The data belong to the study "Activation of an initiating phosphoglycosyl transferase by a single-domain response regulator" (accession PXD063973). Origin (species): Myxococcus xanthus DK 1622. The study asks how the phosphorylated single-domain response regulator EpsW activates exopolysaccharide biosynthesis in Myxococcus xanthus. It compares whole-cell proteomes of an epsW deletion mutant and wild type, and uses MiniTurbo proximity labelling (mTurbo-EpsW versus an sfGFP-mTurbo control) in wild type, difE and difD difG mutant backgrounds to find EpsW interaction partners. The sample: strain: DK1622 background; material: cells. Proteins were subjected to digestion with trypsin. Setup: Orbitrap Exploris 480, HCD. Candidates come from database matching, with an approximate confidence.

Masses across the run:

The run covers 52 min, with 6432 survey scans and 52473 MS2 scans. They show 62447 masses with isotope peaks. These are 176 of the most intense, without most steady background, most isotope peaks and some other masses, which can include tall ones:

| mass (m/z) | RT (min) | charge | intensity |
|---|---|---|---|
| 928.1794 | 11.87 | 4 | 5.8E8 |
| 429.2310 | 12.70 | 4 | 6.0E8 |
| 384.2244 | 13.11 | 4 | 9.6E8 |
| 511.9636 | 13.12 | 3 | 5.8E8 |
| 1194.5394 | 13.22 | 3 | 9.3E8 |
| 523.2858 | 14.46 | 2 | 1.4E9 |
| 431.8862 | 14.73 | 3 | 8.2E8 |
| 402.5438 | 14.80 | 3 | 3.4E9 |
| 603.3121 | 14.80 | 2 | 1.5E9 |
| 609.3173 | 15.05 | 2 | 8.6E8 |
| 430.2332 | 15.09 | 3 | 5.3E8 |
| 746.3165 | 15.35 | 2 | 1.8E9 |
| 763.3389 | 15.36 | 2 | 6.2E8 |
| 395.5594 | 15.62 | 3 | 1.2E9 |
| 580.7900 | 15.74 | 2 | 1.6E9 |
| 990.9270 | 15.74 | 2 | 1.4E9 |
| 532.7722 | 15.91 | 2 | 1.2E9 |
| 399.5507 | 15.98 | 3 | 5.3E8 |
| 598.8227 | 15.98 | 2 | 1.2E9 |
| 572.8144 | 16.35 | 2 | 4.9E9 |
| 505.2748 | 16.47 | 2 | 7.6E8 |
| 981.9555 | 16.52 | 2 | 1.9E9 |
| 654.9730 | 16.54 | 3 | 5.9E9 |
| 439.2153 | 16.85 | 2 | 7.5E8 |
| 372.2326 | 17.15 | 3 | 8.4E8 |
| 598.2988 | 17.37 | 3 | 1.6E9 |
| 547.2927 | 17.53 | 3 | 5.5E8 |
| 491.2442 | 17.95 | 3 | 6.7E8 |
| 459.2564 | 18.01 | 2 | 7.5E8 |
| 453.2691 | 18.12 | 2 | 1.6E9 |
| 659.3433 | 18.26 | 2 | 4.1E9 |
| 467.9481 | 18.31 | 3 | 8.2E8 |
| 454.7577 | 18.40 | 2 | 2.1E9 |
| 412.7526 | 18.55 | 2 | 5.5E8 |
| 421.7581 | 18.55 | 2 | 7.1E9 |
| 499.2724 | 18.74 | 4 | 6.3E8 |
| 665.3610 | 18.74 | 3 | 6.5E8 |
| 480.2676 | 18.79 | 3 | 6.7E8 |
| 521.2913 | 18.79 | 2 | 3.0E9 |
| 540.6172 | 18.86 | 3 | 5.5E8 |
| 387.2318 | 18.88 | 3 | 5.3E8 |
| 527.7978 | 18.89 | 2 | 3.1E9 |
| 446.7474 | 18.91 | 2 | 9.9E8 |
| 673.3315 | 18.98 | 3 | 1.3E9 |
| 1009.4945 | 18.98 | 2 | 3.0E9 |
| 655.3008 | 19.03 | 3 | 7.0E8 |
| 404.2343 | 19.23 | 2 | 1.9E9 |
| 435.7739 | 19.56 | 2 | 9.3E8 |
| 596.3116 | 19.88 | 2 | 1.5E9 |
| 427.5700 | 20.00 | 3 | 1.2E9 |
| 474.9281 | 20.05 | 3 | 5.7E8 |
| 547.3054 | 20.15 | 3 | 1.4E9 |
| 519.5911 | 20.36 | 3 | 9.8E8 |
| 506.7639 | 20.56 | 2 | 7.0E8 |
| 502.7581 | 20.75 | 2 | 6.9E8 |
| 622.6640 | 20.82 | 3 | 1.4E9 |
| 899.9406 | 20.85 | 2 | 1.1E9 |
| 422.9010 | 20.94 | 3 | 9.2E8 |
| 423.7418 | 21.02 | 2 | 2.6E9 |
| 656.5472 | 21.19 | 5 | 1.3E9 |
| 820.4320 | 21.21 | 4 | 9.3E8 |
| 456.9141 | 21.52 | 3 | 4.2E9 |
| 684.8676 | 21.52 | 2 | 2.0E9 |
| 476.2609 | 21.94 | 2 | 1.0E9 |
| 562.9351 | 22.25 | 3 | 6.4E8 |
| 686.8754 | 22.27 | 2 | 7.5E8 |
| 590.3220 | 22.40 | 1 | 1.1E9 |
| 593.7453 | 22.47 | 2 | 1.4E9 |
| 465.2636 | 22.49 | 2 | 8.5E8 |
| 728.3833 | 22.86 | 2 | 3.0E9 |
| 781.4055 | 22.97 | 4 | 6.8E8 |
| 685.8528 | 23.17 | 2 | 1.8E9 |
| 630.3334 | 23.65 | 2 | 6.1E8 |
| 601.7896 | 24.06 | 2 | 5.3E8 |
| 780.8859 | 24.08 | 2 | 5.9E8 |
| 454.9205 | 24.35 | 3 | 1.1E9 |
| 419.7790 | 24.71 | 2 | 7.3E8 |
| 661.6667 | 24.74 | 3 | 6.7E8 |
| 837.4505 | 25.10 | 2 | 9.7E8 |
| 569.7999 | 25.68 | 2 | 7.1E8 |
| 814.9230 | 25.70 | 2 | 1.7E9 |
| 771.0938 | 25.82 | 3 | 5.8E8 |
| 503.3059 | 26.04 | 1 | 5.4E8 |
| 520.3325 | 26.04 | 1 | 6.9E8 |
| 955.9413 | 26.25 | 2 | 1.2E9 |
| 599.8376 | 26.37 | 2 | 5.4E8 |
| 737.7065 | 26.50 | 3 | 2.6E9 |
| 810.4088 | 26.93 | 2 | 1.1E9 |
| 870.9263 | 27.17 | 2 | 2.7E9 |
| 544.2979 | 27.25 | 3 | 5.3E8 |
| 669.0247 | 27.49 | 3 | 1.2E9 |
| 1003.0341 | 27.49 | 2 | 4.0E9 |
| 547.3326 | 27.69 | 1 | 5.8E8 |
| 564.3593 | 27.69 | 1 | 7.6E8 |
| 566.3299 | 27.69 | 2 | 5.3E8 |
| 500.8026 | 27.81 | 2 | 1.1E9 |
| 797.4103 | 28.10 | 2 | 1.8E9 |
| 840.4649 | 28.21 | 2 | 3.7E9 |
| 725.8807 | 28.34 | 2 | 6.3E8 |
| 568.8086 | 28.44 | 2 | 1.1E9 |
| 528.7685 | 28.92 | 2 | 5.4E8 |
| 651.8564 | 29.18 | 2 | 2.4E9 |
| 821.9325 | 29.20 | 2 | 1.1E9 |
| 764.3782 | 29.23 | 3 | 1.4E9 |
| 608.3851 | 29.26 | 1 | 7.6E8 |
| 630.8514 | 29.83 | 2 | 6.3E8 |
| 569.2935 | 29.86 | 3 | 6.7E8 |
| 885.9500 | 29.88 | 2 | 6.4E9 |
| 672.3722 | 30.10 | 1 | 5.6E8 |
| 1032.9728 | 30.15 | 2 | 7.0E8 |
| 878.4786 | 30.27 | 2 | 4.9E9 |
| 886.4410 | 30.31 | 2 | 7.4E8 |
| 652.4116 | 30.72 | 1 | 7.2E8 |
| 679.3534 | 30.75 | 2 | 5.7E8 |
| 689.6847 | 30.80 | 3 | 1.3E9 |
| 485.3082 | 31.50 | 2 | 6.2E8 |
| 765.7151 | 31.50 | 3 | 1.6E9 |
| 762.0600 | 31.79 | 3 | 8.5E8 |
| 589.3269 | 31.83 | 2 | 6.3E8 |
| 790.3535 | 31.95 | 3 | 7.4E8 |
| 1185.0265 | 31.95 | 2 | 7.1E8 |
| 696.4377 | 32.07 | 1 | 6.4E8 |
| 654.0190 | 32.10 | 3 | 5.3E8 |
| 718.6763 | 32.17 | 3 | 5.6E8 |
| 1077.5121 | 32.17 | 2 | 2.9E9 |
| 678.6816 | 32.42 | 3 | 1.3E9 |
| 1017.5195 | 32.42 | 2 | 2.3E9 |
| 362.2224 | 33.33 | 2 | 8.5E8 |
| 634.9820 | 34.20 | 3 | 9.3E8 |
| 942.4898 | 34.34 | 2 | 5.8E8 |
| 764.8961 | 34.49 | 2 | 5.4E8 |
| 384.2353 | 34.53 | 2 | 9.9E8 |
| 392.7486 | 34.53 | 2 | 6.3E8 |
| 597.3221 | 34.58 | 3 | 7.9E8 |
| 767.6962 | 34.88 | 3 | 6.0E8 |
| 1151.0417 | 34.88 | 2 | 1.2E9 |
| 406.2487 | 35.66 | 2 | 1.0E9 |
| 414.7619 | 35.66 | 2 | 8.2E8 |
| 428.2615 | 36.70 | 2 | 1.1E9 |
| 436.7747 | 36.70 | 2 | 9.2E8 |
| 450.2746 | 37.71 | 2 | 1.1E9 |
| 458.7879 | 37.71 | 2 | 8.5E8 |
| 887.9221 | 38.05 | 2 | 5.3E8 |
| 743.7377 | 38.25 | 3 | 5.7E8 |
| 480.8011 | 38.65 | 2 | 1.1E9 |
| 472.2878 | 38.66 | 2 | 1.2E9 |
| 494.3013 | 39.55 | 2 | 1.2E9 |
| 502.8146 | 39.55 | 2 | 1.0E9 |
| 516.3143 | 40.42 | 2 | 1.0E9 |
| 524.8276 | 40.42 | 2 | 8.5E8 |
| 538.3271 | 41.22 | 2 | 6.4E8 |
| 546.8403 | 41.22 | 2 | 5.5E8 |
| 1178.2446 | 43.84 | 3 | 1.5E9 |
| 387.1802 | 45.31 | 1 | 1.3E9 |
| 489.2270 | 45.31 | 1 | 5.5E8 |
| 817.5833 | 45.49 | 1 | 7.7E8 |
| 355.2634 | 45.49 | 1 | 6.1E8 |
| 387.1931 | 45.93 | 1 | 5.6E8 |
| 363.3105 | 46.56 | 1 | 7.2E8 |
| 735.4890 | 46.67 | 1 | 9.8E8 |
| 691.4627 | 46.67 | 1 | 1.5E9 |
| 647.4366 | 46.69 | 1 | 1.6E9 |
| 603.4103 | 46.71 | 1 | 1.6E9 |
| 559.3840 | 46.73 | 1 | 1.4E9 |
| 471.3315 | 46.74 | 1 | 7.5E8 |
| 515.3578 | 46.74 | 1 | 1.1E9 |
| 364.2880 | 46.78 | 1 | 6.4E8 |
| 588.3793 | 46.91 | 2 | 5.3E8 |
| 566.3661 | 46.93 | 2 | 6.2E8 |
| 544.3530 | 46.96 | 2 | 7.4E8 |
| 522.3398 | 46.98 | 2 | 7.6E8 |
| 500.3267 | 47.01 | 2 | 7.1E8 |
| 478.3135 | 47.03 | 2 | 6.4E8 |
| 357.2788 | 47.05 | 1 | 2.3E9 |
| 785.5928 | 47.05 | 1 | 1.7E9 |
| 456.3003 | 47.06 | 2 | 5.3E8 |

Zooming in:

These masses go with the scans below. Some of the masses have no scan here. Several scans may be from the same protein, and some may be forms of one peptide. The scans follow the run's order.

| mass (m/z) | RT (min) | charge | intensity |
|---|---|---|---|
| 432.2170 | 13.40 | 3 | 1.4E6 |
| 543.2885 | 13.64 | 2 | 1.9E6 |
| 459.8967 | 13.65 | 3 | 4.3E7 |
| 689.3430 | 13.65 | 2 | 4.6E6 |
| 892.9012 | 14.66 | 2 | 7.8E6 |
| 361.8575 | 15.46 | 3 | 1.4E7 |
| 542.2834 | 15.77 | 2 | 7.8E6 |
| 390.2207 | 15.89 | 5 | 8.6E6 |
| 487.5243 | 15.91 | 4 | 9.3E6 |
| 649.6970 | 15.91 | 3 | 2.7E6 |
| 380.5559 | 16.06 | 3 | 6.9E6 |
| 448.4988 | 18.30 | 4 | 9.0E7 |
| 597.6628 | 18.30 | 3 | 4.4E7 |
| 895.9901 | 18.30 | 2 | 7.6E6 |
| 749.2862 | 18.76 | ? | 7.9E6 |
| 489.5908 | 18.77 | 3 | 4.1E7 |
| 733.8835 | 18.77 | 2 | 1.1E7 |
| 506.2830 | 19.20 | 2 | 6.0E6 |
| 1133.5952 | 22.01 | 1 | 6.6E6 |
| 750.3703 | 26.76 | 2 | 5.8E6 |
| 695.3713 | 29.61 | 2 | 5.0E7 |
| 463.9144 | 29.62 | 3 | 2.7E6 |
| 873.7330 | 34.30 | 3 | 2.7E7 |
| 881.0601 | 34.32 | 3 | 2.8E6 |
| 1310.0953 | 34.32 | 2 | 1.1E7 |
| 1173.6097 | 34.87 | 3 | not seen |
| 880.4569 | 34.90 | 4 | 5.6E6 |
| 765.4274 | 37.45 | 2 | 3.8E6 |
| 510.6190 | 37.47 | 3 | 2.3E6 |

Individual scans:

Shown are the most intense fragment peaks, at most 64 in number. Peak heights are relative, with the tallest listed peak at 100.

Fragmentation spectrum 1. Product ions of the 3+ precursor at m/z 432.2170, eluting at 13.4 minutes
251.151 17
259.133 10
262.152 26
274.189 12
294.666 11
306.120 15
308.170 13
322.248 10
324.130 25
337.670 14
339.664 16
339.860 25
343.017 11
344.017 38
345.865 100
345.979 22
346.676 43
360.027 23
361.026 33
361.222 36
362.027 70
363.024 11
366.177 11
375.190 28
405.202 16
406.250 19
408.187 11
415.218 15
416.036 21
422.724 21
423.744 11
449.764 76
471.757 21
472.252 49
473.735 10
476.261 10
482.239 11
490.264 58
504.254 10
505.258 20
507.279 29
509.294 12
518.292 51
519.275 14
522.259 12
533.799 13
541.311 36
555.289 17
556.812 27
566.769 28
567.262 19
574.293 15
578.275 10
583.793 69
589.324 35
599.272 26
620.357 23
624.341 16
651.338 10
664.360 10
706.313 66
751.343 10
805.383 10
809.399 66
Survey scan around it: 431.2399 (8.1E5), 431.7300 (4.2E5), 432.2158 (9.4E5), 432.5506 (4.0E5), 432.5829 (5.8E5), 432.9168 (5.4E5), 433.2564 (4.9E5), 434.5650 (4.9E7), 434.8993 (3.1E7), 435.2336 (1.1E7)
ID: GAERYEVEVSR, 99%
From: LysM domain protein (MXAN_2062, Q1DAN2)
Marked peaks: 262.15 = y2; 361.22 = y3; 415.22 = VEVS internal; 472.25 = y4-18; 490.26 = y4; 519.28 = y8^2; 583.79 = y9^2; 589.32 = y5; 706.31 = b6; 805.38 = b7

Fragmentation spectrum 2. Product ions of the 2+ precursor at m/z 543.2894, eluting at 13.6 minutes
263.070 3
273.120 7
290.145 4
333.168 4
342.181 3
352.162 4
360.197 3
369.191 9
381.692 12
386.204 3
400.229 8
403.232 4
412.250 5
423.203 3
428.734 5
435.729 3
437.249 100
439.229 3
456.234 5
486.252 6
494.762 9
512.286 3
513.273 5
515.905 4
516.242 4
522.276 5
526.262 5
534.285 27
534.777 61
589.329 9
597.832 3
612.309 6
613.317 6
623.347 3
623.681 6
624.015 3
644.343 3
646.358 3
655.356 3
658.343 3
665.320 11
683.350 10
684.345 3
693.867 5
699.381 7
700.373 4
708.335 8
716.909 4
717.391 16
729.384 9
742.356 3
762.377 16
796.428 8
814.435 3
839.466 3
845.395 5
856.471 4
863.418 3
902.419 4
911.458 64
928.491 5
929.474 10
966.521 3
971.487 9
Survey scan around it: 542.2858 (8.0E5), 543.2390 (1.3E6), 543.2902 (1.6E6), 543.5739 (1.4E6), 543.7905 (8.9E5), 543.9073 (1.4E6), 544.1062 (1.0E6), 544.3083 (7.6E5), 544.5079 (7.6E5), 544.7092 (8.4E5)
ID: PDRQSVLDR, 99%
From: ATP synthase gamma chain (atpG, Q1CX34)
Marked peaks: 273.12 = y2-17; 290.15 = y2; 333.17 = b6-18^2; 342.18 = b6^2; 352.16 = b3-17; 369.19 = b3; 386.20 = y3-17; 403.23 = y3; 428.73 = y7-17^2; 437.25 = y7^2; 456.23 = b8^2; 486.25 = y8-17^2; 494.76 = y8^2; 534.29 = precursor-18^2; 534.78 = precursor-17^2; 589.33 = y5; 655.36 = a6; 683.35 = b6; 699.38 = y6-18; 700.37 = y6-17; 717.39 = y6; 796.43 = b7; 856.47 = y7-17; 911.46 = b8; 971.49 = y8-17

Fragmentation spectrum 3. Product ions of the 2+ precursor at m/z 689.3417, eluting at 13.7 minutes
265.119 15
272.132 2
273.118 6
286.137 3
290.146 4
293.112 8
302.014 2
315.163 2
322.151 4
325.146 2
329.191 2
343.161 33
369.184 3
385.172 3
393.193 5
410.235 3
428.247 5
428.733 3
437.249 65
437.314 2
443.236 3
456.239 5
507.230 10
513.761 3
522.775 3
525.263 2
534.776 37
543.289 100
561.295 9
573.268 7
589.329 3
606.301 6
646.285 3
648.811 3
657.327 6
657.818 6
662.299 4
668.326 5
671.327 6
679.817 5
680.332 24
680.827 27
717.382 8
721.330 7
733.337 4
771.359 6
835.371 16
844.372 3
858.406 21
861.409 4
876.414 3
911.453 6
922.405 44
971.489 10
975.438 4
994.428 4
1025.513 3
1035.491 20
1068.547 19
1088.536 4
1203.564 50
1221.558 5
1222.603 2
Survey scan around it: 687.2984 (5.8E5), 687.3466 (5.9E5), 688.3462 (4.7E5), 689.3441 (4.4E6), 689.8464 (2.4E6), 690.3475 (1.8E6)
Compared with scan 2, this peptide measures about 292.10 Da heavier. The two peak together, so the shorter may have broken off the longer in the ion source. The peaks in common include that scan's y2, y5, y6 and y7^2. Shifted by that mass: scan 2's b7 to 1088.54 (b9 here), b8 to 1203.56 (b10 here).
ID: YEPDRQSVLDR, 99%
From: ATP synthase gamma chain (atpG, Q1CX34)
Marked peaks: 265.12 = a2; 272.13 = y2-18; 273.12 = y2-17; 290.15 = y2; 293.11 = b2; 315.16 = QSV internal; 428.25 = y7-18^2; 428.73 = y7-17^2; 437.25 = y7^2; 534.78 = y9-17^2; 543.29 = y9^2; 589.33 = y5; 680.33 = precursor-18^2; 680.83 = precursor-17^2; 717.38 = y6; 971.49 = y8-17; 1068.55 = y9-17; 1088.54 = b9; 1203.56 = b10

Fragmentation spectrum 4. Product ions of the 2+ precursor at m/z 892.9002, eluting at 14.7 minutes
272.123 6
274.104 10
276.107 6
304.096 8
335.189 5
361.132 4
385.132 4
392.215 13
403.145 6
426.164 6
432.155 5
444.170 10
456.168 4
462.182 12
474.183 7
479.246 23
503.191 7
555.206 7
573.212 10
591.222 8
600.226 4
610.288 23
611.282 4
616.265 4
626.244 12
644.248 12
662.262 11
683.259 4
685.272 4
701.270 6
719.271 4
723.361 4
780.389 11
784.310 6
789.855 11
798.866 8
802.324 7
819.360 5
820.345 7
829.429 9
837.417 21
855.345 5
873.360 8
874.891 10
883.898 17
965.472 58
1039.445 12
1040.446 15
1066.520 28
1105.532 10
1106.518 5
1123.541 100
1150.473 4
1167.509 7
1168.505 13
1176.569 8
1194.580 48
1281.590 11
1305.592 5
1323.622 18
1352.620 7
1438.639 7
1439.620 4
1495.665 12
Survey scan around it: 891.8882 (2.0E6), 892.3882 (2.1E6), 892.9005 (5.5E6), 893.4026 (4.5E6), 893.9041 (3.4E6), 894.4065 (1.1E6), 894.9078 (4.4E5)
ID: TSTGDEAGTAGGGIMSGSTK, 99%
From: Uncharacterized protein (MXAN_2100, Q1DAJ5)
Marked peaks: 272.12 = b3-18; 274.10 = TGD internal; 335.19 = y3; 392.22 = y4; 403.15 = TGDE internal; 444.17 = b5-18; 462.18 = b5; 479.25 = y5; 573.21 = b6-18; 591.22 = b6; 610.29 = y6; 644.25 = b7-18; 662.26 = b7; 701.27 = b8-18; 723.36 = y7; 780.39 = y8; 789.86 = y18-18^2; 798.87 = y18^2; 802.32 = b9-18; 820.35 = b9; 837.42 = y9; 873.36 = b10-18; 883.90 = precursor-18^2; 965.47 = y11; 1066.52 = y12; 1105.53 = y13-18; 1106.52 = y13-17; 1123.54 = y13; 1176.57 = y14-18; 1194.58 = y14; 1305.59 = y15-18; 1323.62 = y15; 1438.64 = y16; 1495.67 = y17

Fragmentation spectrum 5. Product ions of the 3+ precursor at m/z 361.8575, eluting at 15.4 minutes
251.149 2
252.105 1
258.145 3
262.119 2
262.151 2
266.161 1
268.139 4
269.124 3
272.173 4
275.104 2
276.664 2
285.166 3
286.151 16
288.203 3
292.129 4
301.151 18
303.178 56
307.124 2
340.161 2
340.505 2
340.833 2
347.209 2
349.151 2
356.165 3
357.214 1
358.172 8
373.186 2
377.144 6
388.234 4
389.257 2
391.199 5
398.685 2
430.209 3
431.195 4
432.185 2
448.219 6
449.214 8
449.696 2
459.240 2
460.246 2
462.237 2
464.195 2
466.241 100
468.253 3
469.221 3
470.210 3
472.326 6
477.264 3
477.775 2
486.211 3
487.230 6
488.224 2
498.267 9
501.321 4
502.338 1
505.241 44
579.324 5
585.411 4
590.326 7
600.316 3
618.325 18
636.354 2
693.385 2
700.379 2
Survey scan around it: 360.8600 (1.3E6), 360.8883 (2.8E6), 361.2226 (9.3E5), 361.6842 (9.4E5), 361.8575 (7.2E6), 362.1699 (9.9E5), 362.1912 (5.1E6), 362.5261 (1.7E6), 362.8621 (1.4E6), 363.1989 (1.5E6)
ID: KDFGGLYQR, 99%
From: ATP synthase gamma chain (atpG, Q1CX34)
Marked peaks: 262.12 = FGG internal; 285.17 = y2-18; 286.15 = y2-17; 292.13 = YQ internal; 301.15 = b6-17^2; 303.18 = y2; 373.19 = b3-18; 377.14 = DFGG internal; 391.20 = b3; 430.21 = b4-18; 431.20 = b4-17; 448.22 = b4; 449.21 = y3-17; 462.24 = GLYQ internal; 466.24 = y3; 487.23 = b5-18; 505.24 = b5; 579.32 = y4; 590.33 = a6; 600.32 = b6-18; 618.33 = b6

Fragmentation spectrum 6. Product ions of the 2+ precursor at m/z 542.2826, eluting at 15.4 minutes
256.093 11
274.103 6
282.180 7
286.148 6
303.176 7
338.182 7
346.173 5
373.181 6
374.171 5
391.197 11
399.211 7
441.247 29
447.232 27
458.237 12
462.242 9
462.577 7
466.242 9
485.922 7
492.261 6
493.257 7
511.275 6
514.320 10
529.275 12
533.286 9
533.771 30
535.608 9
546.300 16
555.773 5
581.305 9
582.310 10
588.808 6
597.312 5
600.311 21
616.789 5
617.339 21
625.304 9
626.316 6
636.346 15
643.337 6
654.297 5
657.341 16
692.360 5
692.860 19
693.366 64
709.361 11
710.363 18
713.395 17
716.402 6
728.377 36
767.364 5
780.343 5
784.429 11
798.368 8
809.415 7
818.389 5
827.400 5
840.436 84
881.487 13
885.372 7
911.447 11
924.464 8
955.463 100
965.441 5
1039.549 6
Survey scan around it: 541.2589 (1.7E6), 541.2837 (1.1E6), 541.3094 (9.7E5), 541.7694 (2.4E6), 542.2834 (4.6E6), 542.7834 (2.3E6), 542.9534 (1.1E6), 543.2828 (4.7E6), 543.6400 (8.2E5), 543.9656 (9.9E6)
Same neutral mass as scan 5, in a different charge state and at about the same time. Shared peaks include scan 5's b3, y2 and y3.
ID: KDFGGLYQR, 99%
From: ATP synthase gamma chain (atpG, Q1CX34)
Marked peaks: 286.15 = y2-17; 303.18 = y2; 373.18 = b3-18; 374.17 = b3-17; 391.20 = b3; 466.24 = y3; 533.29 = precursor-18^2; 533.77 = precursor-17^2; 600.31 = b6-18; 636.35 = y5; 693.37 = y6; 840.44 = y7; 955.46 = y8
Probably co-isolated: TTPALAAPEGR (2+), giving 458.24 = y4; 529.28 = y5; 713.40 = y7; 784.43 = y8; 881.49 = y9

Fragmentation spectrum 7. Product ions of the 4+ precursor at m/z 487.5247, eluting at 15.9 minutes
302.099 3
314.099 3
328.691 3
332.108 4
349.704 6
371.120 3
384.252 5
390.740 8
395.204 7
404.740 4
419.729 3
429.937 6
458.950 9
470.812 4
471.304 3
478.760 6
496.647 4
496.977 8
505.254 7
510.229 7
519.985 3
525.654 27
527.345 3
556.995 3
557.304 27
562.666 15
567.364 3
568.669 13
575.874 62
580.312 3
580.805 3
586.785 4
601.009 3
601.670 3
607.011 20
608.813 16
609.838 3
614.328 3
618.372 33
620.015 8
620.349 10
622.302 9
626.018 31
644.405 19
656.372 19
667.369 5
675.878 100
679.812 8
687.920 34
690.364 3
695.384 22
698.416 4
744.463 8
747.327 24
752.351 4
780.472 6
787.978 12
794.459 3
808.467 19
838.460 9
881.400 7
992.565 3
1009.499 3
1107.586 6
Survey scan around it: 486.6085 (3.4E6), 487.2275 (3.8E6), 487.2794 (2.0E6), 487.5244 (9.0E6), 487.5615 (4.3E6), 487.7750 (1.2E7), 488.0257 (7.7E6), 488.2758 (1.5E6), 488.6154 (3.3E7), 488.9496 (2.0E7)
ID: AGDESLSHPLLTARPVKR, 99%
From: ATP synthase gamma chain (atpG, Q1CX34)
Marked peaks: 302.10 = GDE internal; 314.10 = DES-18 internal; 332.11 = DES internal; 384.25 = y10^3; 429.94 = y11^3; 458.95 = y12^3; 496.65 = y13^3; 496.98 = y13^3 13C; 525.65 = y14^3; 527.35 = y9^2; 567.36 = y10-17^2; 568.67 = y15^3; 575.87 = y10^2; 607.01 = y16^3; 626.02 = y17^3; 644.41 = y11^2; 687.92 = y12^2; 744.46 = y13^2; 787.98 = y14^2
Probably co-isolated: TDAYKEELDGYR (3+), giving 395.20 = y3; 510.23 = y4; 881.40 = y7; 1009.50 = y8

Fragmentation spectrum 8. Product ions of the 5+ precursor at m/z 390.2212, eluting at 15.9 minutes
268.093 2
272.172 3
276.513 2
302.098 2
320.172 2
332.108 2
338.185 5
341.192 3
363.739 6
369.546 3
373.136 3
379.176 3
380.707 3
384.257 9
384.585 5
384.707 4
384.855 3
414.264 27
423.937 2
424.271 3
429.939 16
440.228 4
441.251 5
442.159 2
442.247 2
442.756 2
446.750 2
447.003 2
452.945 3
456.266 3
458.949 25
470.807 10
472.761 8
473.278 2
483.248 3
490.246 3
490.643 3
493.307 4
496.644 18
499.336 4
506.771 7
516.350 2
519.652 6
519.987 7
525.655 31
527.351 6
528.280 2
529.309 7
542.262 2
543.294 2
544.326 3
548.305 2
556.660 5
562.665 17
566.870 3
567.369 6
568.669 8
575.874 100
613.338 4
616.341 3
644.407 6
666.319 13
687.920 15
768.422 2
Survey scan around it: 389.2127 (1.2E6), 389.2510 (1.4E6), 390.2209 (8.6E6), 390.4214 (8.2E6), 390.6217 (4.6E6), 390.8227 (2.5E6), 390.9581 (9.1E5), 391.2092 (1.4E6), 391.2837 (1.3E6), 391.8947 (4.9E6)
Same neutral mass as scan 7, at another charge and at about the same time. Recurring here: scan 7's y10^3, y11^2, y11^3, y12^2, y12^3, y13^3, y14^3 and y15^3.
ID: AGDESLSHPLLTARPVKR, 99%
From: ATP synthase gamma chain (atpG, Q1CX34)
Marked peaks: 276.51 = y7^3; 302.10 = GDE internal; 320.17 = LSH-18 internal; 332.11 = DES internal; 338.19 = LSH internal; 363.74 = y6^2; 373.14 = b4; 384.26 = y10^3; 414.26 = y7^2; 429.94 = y11^3; 442.16 = b5-18; 458.95 = y12^3; 470.81 = y8^2; 496.64 = y13^3; 499.34 = y4; 525.66 = y14^3; 527.35 = y9^2; 566.87 = y10-18^2; 568.67 = y15^3; 575.87 = y10^2; 644.41 = y11^2; 687.92 = y12^2

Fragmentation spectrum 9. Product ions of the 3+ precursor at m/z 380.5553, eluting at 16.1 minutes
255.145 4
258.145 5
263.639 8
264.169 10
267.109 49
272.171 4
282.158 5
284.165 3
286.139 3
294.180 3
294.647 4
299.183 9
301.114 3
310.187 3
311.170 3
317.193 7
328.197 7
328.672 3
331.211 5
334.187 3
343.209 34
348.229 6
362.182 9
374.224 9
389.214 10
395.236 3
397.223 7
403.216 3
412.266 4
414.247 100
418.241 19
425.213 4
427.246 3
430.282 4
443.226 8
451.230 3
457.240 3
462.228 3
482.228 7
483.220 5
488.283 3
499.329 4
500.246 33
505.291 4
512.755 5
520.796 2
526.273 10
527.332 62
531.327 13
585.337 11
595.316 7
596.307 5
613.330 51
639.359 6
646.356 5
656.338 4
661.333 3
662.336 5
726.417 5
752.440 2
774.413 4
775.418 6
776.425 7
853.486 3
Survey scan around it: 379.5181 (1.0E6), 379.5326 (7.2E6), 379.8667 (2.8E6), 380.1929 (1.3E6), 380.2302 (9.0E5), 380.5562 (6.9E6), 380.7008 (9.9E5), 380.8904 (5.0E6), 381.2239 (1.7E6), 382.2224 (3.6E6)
ID: KAQDGILAARP, 99%
From: ATP synthase gamma chain (atpG, Q1CX34)
Marked peaks: 255.15 = y2-17; 264.17 = y5^2; 272.17 = y2; 286.14 = DGI internal; 299.18 = AAR internal; 301.11 = QDG internal; 310.19 = b3-18; 311.17 = b3-17; 328.20 = b3; 343.21 = y3; 397.22 = y4-17; 412.27 = LAAR internal; 414.25 = y4; 425.21 = b4-18; 443.23 = b4; 483.22 = b5-17; 500.25 = b5; 527.33 = y5; 585.34 = a6; 595.32 = b6-18; 596.31 = b6-17; 613.33 = b6; 726.42 = b7

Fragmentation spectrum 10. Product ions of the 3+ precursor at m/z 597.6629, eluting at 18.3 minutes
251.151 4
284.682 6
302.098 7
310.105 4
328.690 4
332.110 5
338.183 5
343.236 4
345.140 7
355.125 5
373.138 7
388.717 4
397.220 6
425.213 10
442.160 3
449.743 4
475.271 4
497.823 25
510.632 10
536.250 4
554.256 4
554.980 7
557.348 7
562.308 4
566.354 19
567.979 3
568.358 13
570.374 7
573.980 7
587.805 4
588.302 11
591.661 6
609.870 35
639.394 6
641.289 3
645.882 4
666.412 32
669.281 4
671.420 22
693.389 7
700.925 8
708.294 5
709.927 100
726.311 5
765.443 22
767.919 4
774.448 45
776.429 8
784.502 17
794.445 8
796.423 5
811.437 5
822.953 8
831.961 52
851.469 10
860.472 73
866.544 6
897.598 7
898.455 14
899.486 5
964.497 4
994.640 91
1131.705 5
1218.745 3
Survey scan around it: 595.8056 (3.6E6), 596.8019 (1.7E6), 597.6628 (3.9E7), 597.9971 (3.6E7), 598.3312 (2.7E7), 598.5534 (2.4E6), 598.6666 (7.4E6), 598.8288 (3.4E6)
Compared with scan 8, this peptide measures about 156.10 Da lighter. Recurring here: that scan's b4. Shifted by that mass, divided by the ion's charge: that scan's y4 to 343.24 (y3 here), y10^2 to 497.82 (y9^2 here), y11^2 to 566.35 (y10^2 here), y12^2 to 609.87 (y11^2 here).
ID: AGDESLSHPLLTARPVK, 99%
From: ATP synthase gamma chain (atpG, Q1CX34)
Marked peaks: 302.10 = GDE internal; 332.11 = DES internal; 338.18 = LSH internal; 343.24 = y3; 345.14 = a4; 355.13 = b4-18; 373.14 = b4; 425.21 = SLSH internal; 442.16 = b5-18; 497.82 = y9^2; 554.98 = y15^3; 557.35 = y10-18^2; 566.35 = y10^2; 570.37 = y5; 591.66 = precursor-18^3; 609.87 = y11^2; 666.41 = y12^2; 671.42 = y6; 700.93 = y13-18^2; 709.93 = y13^2; 765.44 = y14-18^2; 774.45 = y14^2; 784.50 = y7; 831.96 = y15^2; 851.47 = y16-18^2; 860.47 = y16^2; 897.60 = y8; 994.64 = y9; 1131.71 = y10; 1218.75 = y11

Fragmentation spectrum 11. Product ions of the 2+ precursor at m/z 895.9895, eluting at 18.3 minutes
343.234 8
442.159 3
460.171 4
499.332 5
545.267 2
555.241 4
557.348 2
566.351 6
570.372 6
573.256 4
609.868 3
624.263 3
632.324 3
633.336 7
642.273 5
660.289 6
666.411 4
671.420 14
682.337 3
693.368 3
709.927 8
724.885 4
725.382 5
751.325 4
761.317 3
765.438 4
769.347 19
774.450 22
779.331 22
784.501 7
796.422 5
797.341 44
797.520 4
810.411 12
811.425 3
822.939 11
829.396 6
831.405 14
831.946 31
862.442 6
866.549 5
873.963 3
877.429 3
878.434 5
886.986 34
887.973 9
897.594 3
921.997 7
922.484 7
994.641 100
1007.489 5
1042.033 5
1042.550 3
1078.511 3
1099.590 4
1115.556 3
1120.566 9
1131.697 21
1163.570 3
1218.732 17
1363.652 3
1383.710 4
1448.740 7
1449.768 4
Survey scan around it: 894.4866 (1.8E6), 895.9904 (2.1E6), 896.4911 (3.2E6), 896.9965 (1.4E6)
Same neutral mass as scan 10, at another charge and at about the same time. The peaks in common include that scan's y9, y10, y10^2, y11, y11^2, y12^2, y13^2 and y14^2.
ID: AGDESLSHPLLTARPVK, 99%
From: ATP synthase gamma chain (atpG, Q1CX34)
Marked peaks: 343.23 = y3; 442.16 = b5-18; 460.17 = b5; 499.33 = y4; 555.24 = b6-18; 557.35 = y10-18^2; 566.35 = y10^2; 570.37 = y5; 573.26 = b6; 609.87 = y11^2; 642.27 = b7-18; 660.29 = b7; 666.41 = y12^2; 671.42 = y6; 709.93 = y13^2; 724.89 = b14^2; 725.38 = b14^2 13C; 765.44 = y14-18^2; 769.35 = a8; 774.45 = y14^2; 779.33 = b8-18; 784.50 = y7; 797.34 = b8; 822.94 = b16^2; 886.99 = precursor-18^2; 897.59 = y8; 994.64 = y9; 1007.49 = b10; 1120.57 = b11; 1131.70 = y10; 1218.73 = y11; 1448.74 = b14

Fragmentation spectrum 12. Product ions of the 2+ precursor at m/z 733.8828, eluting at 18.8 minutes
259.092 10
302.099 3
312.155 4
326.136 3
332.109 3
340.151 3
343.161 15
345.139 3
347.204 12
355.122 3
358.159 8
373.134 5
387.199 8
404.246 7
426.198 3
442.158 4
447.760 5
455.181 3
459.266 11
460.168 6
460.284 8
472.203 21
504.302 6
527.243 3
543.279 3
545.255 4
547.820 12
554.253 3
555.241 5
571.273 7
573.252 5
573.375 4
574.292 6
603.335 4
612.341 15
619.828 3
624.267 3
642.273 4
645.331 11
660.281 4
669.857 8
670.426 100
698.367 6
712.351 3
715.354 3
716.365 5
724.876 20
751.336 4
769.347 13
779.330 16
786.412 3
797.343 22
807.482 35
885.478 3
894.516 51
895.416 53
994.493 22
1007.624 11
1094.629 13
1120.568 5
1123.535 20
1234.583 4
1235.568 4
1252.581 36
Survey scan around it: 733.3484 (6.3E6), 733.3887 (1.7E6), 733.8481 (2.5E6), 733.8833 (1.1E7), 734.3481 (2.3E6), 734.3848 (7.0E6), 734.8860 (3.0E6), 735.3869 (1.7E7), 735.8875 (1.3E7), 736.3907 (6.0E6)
Against scan 11, this peptide measures about 324.21 Da lighter. Shared peaks include scan 11's b5, b6, b7, b8 and b11. Shifted by that mass: that scan's y6 to 347.20 (y3 here), y7 to 460.28 (y4 here), y8 to 573.38 (y5 here), y9 to 670.43 (y6 here), y10 to 807.48 (y7 here).
ID: AGDESLSHPLLTAR, 99%
From: ATP synthase gamma chain (atpG, Q1CX34)
Marked peaks: 302.10 = GDE internal; 332.11 = DES internal; 345.14 = a4; 347.20 = y3; 355.12 = b4-18; 373.13 = b4; 404.25 = y7^2; 442.16 = b5-18; 447.76 = y8^2; 460.17 = b5; 460.28 = y4; 504.30 = y9^2; 545.26 = a6; 547.82 = y10^2; 555.24 = b6-18; 573.25 = b6; 573.38 = y5; 603.34 = y11-18^2; 612.34 = y11^2; 642.27 = b7-18; 660.28 = b7; 669.86 = y12^2; 670.43 = y6; 698.37 = y13^2; 724.88 = precursor-18^2; 769.35 = a8; 779.33 = b8-18; 797.34 = b8; 807.48 = y7; 894.52 = y8; 1094.63 = y10; 1120.57 = b11

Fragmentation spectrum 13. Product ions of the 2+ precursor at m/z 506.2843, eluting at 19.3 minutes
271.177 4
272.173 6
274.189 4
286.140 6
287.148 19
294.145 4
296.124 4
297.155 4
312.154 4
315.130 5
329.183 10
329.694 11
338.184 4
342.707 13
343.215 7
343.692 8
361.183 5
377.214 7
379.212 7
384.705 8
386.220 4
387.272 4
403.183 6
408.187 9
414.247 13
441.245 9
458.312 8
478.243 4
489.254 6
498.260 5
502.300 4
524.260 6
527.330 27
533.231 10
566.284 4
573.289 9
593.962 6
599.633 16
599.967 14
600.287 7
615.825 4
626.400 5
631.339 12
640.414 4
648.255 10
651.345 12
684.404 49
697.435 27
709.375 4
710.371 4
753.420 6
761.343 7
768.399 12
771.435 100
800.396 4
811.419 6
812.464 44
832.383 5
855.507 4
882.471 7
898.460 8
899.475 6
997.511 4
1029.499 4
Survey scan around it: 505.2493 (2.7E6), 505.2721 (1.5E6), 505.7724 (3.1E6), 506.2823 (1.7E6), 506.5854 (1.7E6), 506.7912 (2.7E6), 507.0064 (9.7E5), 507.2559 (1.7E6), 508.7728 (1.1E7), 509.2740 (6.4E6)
Against scan 9, the neutral mass is about 128.09 Da lighter. Shared peaks include scan 9's y2, y4 and y5. Moved by the same mass: scan 9's b4 to 315.13 (b3 here).
ID: AQDGILAARP, 99%
From: ATP synthase gamma chain (atpG, Q1CX34)
Marked peaks: 272.17 = y2; 286.14 = DGI internal; 315.13 = b3; 414.25 = y4; 527.33 = y5; 640.41 = y6; 651.35 = b7-18; 697.44 = y7; 812.46 = y8

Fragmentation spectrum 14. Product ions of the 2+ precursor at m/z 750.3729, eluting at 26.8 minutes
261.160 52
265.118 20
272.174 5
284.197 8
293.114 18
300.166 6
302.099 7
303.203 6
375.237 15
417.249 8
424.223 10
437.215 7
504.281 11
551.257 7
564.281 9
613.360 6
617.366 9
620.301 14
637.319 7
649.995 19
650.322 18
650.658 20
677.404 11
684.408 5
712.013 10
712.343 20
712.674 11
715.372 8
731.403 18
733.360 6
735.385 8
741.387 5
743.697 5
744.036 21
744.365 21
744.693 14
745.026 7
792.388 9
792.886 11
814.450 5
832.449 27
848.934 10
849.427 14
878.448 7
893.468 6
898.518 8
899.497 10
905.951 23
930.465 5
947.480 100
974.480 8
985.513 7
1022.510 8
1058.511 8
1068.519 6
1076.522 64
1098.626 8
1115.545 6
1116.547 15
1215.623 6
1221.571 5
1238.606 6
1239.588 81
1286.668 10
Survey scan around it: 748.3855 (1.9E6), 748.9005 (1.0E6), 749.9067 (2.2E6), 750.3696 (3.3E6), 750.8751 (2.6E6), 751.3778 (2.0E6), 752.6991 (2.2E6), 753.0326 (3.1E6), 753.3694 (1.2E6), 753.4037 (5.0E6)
ID: FLYEN[Deamidated]TNLESIR, 99%
From: ATP synthase gamma chain (atpG, Q1CX34)
Marked peaks: 261.16 = b2; 265.12 = YE-28 internal; 293.11 = YE internal; 375.24 = y3; 424.22 = b3; 504.28 = y4; 617.37 = y5; 620.30 = y10^2; 731.40 = y6; 814.45 = y7-18; 832.45 = y7; 930.47 = y8-17; 947.48 = y8; 1058.51 = y9-18; 1076.52 = y9; 1221.57 = y10-18; 1239.59 = y10

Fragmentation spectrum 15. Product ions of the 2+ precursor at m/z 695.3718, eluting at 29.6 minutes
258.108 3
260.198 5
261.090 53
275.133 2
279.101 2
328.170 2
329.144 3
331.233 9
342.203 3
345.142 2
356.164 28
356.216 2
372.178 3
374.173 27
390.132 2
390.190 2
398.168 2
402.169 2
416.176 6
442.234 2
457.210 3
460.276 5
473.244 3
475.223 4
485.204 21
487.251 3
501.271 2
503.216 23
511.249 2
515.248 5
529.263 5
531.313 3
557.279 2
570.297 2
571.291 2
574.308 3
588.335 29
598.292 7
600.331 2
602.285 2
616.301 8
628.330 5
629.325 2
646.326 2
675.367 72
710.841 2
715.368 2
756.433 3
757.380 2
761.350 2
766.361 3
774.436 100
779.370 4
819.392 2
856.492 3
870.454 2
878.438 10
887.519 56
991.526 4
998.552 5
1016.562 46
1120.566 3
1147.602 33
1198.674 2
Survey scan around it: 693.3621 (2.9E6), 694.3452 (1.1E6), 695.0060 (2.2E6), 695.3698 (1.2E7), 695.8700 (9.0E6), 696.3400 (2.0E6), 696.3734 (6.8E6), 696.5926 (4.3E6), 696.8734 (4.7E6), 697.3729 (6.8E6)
ID: ELMEIVSGAEALK, 99%
From: ATP synthase gamma chain (atpG, Q1CX34)
Marked peaks: 258.11 = GAE internal; 260.20 = y2; 261.09 = ME internal; 329.14 = GAEA internal; 331.23 = y3; 342.20 = EIV internal; 345.14 = SGAE internal; 356.16 = b3-18; 374.17 = b3; 460.28 = y4; 473.24 = MEIV internal; 475.22 = a4; 485.20 = b4-18; 503.22 = b4; 531.31 = y5; 574.31 = y11^2; 588.34 = y6; 598.29 = b5-18; 616.30 = b5; 675.37 = y7; 715.37 = b6; 774.44 = y8; 887.52 = y9; 998.55 = y10-18; 1016.56 = y10; 1147.60 = y11

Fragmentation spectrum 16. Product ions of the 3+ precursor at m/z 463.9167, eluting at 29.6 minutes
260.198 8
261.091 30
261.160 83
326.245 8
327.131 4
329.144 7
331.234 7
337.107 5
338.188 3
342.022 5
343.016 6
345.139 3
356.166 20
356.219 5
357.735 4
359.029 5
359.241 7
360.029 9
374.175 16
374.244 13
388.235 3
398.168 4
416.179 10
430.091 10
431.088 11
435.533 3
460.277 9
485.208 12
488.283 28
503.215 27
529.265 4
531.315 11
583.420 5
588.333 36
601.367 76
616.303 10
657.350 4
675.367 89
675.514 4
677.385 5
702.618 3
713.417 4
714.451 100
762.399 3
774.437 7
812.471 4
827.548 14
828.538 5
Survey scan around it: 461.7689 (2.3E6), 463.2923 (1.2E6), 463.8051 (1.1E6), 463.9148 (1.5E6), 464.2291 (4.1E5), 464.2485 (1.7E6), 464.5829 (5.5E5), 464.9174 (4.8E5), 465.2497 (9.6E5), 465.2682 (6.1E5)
Same neutral mass as scan 15, at another charge and at about the same time. The peaks in common include scan 15's b5, y2, y3, y4, y5, y6, y7 and y8.
ID: ELMEIVSGAEALK, 99%
From: ATP synthase gamma chain (atpG, Q1CX34)
Marked peaks: 260.20 = y2; 329.14 = GAEA internal; 331.23 = y3; 338.19 = y7^2; 345.14 = SGAE internal; 356.17 = b3-18; 374.18 = b3; 460.28 = y4; 485.21 = b4-18; 503.22 = b4; 531.32 = y5; 588.33 = y6; 616.30 = b5; 675.37 = y7; 774.44 = y8

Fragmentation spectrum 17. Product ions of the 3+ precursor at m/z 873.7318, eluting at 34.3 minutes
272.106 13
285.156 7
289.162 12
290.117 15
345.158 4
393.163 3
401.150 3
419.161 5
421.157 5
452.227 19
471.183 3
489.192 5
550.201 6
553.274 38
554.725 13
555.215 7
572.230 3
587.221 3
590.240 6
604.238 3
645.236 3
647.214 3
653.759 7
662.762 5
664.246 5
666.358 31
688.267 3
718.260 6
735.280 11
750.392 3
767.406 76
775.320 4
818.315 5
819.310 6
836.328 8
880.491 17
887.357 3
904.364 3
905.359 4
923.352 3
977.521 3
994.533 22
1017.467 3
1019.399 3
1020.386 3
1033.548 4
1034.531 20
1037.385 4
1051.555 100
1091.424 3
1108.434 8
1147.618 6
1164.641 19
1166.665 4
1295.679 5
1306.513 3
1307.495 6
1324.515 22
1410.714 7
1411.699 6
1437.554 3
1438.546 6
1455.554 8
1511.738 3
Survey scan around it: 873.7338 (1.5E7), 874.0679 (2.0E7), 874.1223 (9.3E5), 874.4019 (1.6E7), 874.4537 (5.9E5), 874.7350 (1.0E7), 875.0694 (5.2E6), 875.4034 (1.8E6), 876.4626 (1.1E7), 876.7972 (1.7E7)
ID: MSAMENATSNATDMIGNLTLTYNR, 99%
From: ATP synthase gamma chain (atpG, Q1CX34)
Marked peaks: 272.11 = b3-18; 285.16 = IGN internal; 289.16 = y2; 290.12 = b3; 393.16 = a4; 419.16 = SAME internal; 421.16 = b4; 452.23 = y3; 550.20 = b5; 553.27 = y4; 647.21 = b6-17; 664.25 = b6; 666.36 = y5; 718.26 = b7-17; 735.28 = b7; 767.41 = y6; 818.32 = b8-18; 819.31 = b8-17; 836.33 = b8; 880.49 = y7; 905.36 = b9-18; 994.53 = y8; 1019.40 = b10-18; 1020.39 = b10-17; 1033.55 = y9-18; 1034.53 = y9-17; 1051.56 = y9; 1091.42 = b11-17; 1108.43 = b11; 1147.62 = y10-17; 1164.64 = y10; 1295.68 = y11; 1306.51 = b13-18; 1307.50 = b13-17; 1324.52 = b13; 1410.71 = y12; 1437.55 = b14-18; 1455.55 = b14

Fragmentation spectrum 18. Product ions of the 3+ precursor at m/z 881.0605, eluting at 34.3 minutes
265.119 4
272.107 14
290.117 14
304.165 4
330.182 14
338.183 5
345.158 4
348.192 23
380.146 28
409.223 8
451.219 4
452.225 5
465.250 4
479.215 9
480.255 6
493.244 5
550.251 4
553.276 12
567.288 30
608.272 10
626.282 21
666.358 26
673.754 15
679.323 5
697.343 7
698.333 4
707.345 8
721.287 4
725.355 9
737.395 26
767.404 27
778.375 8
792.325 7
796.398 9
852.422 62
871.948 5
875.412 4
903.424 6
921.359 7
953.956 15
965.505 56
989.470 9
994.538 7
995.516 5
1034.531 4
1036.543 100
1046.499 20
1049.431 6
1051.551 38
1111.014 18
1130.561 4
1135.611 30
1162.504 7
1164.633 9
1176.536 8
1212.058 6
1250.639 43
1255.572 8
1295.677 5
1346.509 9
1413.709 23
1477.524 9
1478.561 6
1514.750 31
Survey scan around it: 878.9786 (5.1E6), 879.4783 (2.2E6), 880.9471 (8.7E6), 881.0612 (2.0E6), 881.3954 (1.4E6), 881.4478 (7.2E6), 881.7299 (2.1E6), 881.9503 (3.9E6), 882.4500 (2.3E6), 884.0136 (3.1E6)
Compared with scan 17, this peptide measures about 21.99 Da heavier. The peaks in common include scan 17's y3, y4, y5, y6, y8, y9, y10 and y11. Moved by the same mass: that scan's b13 to 1346.51, b14 to 1477.52.
ID: MSAMENATSNATDMIGNLTLTYNR with a sodium ion in place of a proton (+21.982 Da) (unlocalised), 90%
From: ATP synthase gamma chain (atpG, Q1CX34)
Marked peaks: 272.11 = b3-18; 290.12 = b3; 452.23 = y3; 553.28 = y4; 666.36 = y5; 767.40 = y6; 903.42 = y16^2; 953.96 = y17^2; 989.47 = y18^2; 994.54 = y8; 1034.53 = y9-17; 1046.50 = y19^2; 1051.55 = y9; 1111.01 = y20^2; 1164.63 = y10; 1176.54 = y21^2; 1212.06 = y22^2; 1255.57 = y23^2; 1295.68 = y11; 1346.51 = b13; 1477.52 = b14

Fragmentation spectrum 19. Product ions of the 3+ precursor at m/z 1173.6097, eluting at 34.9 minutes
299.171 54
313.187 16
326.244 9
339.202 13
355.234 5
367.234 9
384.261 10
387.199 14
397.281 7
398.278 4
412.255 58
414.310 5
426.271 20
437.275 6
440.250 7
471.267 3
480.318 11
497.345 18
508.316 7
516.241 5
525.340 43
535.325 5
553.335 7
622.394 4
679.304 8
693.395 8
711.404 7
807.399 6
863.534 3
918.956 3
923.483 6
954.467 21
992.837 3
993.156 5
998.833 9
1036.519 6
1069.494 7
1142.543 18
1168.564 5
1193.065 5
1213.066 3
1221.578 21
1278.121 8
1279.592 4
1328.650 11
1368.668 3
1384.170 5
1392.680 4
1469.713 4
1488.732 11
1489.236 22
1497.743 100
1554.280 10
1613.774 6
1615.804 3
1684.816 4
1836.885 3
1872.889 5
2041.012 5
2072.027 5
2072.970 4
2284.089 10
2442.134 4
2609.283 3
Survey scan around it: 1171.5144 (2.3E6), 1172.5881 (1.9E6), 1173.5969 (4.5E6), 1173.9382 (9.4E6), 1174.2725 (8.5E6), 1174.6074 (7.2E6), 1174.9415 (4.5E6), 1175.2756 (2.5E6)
ID: VAQLLPLQTLGTPDQASTAGSTSLVDFKYEPDR, 99%
From: ATP synthase gamma chain (atpG, Q1CX34)
Marked peaks: 299.17 = b3; 313.19 = AQL internal; 339.20 = PLQ internal; 355.23 = QLL internal; 384.26 = a4; 387.20 = y3; 412.26 = b4; 426.27 = AQLL internal; 440.25 = PLQT internal; 497.35 = a5; 508.32 = b5-17; 516.24 = y4; 525.34 = b5; 553.34 = PLQTL internal; 622.39 = b6; 679.30 = y5; 807.40 = y6; 863.53 = b8; 954.47 = y7; 1069.49 = y8; 1142.54 = y21^2; 1168.56 = y9; 1193.07 = y22^2; 1213.07 = y23-17^2; 1221.58 = y23^2; 1278.12 = y24^2; 1328.65 = y25^2; 1368.67 = y11; 1384.17 = y26-17^2; 1392.68 = y26^2; 1469.71 = y12; 1488.73 = y28-18^2; 1489.24 = y28-17^2; 1497.74 = y28^2; 1554.28 = y29^2; 1613.77 = y14; 1684.82 = y15; 1872.89 = y17; 2072.03 = y19; 2284.09 = y21; 2442.13 = y23

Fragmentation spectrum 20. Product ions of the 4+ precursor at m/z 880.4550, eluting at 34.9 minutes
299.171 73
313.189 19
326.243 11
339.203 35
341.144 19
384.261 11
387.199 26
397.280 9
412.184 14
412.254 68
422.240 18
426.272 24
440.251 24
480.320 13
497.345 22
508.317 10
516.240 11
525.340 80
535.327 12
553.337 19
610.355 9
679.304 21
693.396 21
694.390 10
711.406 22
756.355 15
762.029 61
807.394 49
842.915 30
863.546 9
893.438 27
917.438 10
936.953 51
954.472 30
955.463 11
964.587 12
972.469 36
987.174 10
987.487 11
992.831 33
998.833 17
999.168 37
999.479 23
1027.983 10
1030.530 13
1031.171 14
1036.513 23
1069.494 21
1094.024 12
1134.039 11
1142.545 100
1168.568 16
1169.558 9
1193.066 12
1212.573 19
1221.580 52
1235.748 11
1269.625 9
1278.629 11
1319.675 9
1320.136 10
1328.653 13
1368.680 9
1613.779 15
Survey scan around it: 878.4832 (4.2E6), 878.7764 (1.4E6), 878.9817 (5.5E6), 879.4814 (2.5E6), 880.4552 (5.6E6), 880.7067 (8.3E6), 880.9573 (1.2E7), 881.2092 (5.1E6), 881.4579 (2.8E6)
The same neutral mass as scan 19, at another charge and at about the same time. Shared peaks include scan 19's y8, y9, y11, y14, y21^2, y22^2, y23^2 and y25^2.
ID: VAQLLPLQTLGTPDQASTAGSTSLVDFKYEPDR, 99%
From: ATP synthase gamma chain (atpG, Q1CX34)
Marked peaks: 299.17 = b3; 313.19 = AQL internal; 339.20 = PLQ internal; 341.14 = PDQ internal; 384.26 = a4; 387.20 = y3; 412.18 = PDQA internal; 412.25 = b4; 426.27 = AQLL internal; 440.25 = PLQT internal; 497.35 = a5; 508.32 = b5-17; 516.24 = y4; 525.34 = b5; 553.34 = PLQTL internal; 610.36 = PLQTLG internal; 679.30 = y5; 762.03 = y21^3; 807.39 = y6; 842.92 = y15^2; 863.55 = b8; 893.44 = y16^2; 936.95 = y17^2; 954.47 = y7; 964.59 = b9; 972.47 = y18^2; 998.83 = y28^3; 999.17 = y28^3 13C; 1027.98 = y19-17^2; 1036.51 = y19^2; 1069.49 = y8; 1094.02 = y20^2; 1134.04 = y21-17^2; 1142.55 = y21^2; 1168.57 = y9; 1193.07 = y22^2; 1212.57 = y23-18^2; 1221.58 = y23^2; 1235.75 = b12; 1269.63 = y24-17^2; 1320.14 = y25-17^2; 1328.65 = y25^2; 1368.68 = y11; 1613.78 = y14

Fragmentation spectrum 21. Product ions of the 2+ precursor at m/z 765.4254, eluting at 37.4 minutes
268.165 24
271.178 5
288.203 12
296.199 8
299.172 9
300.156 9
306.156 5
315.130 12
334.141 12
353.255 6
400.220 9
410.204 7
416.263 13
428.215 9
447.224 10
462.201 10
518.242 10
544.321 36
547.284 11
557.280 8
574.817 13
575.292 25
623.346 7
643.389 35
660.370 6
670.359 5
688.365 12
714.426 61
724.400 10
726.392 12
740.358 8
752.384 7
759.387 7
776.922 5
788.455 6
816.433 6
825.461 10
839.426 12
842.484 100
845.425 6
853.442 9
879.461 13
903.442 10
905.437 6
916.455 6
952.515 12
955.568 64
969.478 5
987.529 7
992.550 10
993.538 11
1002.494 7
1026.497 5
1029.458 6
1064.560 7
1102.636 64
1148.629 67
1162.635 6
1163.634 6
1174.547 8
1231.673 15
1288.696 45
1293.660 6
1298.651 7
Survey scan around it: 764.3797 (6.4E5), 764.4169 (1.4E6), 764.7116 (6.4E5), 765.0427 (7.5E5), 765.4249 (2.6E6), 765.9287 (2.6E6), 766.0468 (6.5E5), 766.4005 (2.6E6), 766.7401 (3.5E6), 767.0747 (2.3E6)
ID: M[Oxidation]TNVLILGAGGQIAR, 90%
From: SDR family oxidoreductase (HNV28_36030, A0A7Y4IQM7)
Marked peaks: 299.17 = GQI internal; 462.20 = b4; 544.32 = y5; 557.28 = b5-18; 660.37 = a6; 670.36 = b6-18; 688.37 = b6; 825.46 = y9-17; 842.48 = y9; 955.57 = y10
Probably co-isolated: AILAHPEFIEGDYDTSFLTR (3+), giving 623.35 = y5; 724.40 = y6; 839.43 = y7; 992.55 = b9; 1002.49 = y8

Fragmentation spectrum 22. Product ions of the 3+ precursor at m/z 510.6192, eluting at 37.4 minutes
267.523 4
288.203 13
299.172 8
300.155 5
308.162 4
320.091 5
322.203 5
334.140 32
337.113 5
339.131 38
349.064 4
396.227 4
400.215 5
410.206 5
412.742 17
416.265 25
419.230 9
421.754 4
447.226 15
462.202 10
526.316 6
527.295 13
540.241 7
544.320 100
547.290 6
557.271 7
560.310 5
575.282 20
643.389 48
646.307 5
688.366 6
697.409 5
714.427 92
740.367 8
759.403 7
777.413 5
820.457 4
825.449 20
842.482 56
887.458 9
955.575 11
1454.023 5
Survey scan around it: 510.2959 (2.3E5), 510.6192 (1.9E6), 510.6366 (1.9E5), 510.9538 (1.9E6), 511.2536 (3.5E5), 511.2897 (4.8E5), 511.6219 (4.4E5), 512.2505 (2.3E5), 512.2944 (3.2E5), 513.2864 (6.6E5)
Same neutral mass as scan 21, in a different charge state and at about the same time. The peaks in common include that scan's b4, b6, y5, y9 and y10.
ID: M[Oxidation]TNVLILGAGGQIAR, 90%
From: SDR family oxidoreductase (HNV28_36030, A0A7Y4IQM7)
Marked peaks: 299.17 = GQI internal; 421.75 = y9^2; 462.20 = b4; 526.32 = y11-17^2; 527.30 = y5-17; 544.32 = y5; 547.29 = a5; 557.27 = b5-18; 575.28 = b5; 688.37 = b6; 825.45 = y9-17; 842.48 = y9; 955.58 = y10

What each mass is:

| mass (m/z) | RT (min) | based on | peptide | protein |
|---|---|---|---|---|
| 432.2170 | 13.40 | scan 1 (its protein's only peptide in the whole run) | GAERYEVEVSR | LysM domain protein (Q1DAN2) (rests on one peptide) |
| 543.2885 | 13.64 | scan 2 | PDRQSVLDR | atpG |
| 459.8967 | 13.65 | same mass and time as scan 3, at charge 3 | YEPDRQSVLDR | atpG |
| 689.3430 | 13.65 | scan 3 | YEPDRQSVLDR | atpG |
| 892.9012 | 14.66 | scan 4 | TSTGDEAGTAGGGIMSGSTK | Uncharacterized protein (Q1DAJ5) |
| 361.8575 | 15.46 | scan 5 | KDFGGLYQR | atpG |
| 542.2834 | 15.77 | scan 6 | KDFGGLYQR | atpG |
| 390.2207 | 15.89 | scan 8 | AGDESLSHPLLTARPVKR | atpG |
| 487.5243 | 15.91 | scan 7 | AGDESLSHPLLTARPVKR | atpG |
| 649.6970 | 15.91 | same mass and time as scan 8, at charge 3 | AGDESLSHPLLTARPVKR | atpG |
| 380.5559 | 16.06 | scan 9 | KAQDGILAARP | atpG |
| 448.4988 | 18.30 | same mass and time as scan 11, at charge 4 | AGDESLSHPLLTARPVK | atpG |
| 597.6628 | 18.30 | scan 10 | AGDESLSHPLLTARPVK | atpG |
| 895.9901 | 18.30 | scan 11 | AGDESLSHPLLTARPVK | atpG |
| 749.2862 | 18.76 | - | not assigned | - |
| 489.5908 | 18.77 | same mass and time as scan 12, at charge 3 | AGDESLSHPLLTAR | atpG |
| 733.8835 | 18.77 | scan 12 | AGDESLSHPLLTAR | atpG |
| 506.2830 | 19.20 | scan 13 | AQDGILAARP | atpG |
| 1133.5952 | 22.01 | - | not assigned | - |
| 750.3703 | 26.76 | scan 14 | FLYEN[Deamidated]TNLESIR | atpG |
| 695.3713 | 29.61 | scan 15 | ELMEIVSGAEALK | atpG |
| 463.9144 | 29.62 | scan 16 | ELMEIVSGAEALK | atpG |
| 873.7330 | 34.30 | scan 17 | MSAMENATSNATDMIGNLTLTYNR | atpG |
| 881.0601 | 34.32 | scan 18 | MSAMENATSNATDMIGNLTLTYNR with a sodium ion in place of a proton (+21.982 Da); the site is not settled | atpG |
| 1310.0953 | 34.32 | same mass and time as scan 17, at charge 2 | MSAMENATSNATDMIGNLTLTYNR | atpG |
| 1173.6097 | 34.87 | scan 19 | VAQLLPLQTLGTPDQASTAGSTSLVDFKYEPDR | atpG |
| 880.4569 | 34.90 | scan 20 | VAQLLPLQTLGTPDQASTAGSTSLVDFKYEPDR | atpG |
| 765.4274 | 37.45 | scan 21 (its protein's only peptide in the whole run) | M[Oxidation]TNVLILGAGGQIAR | SDR family oxidoreductase (A0A7Y4IQM7) (rests on one peptide) |
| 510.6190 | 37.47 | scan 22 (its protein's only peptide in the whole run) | M[Oxidation]TNVLILGAGGQIAR | SDR family oxidoreductase (A0A7Y4IQM7) (rests on one peptide) |

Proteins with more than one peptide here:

- Scans 2, 3, 5, 6, 7, 8, 9, 10, 11, 12, 13, 14, 15, 16, 17, 18, 19 and 20: 12 peptides of ATP synthase gamma chain (atpG, Q1CX34). These scans cover residues 34-44, 60-77, 104-115, 136-144, 186-224, 250-273 and 282-294 of its 294 residues.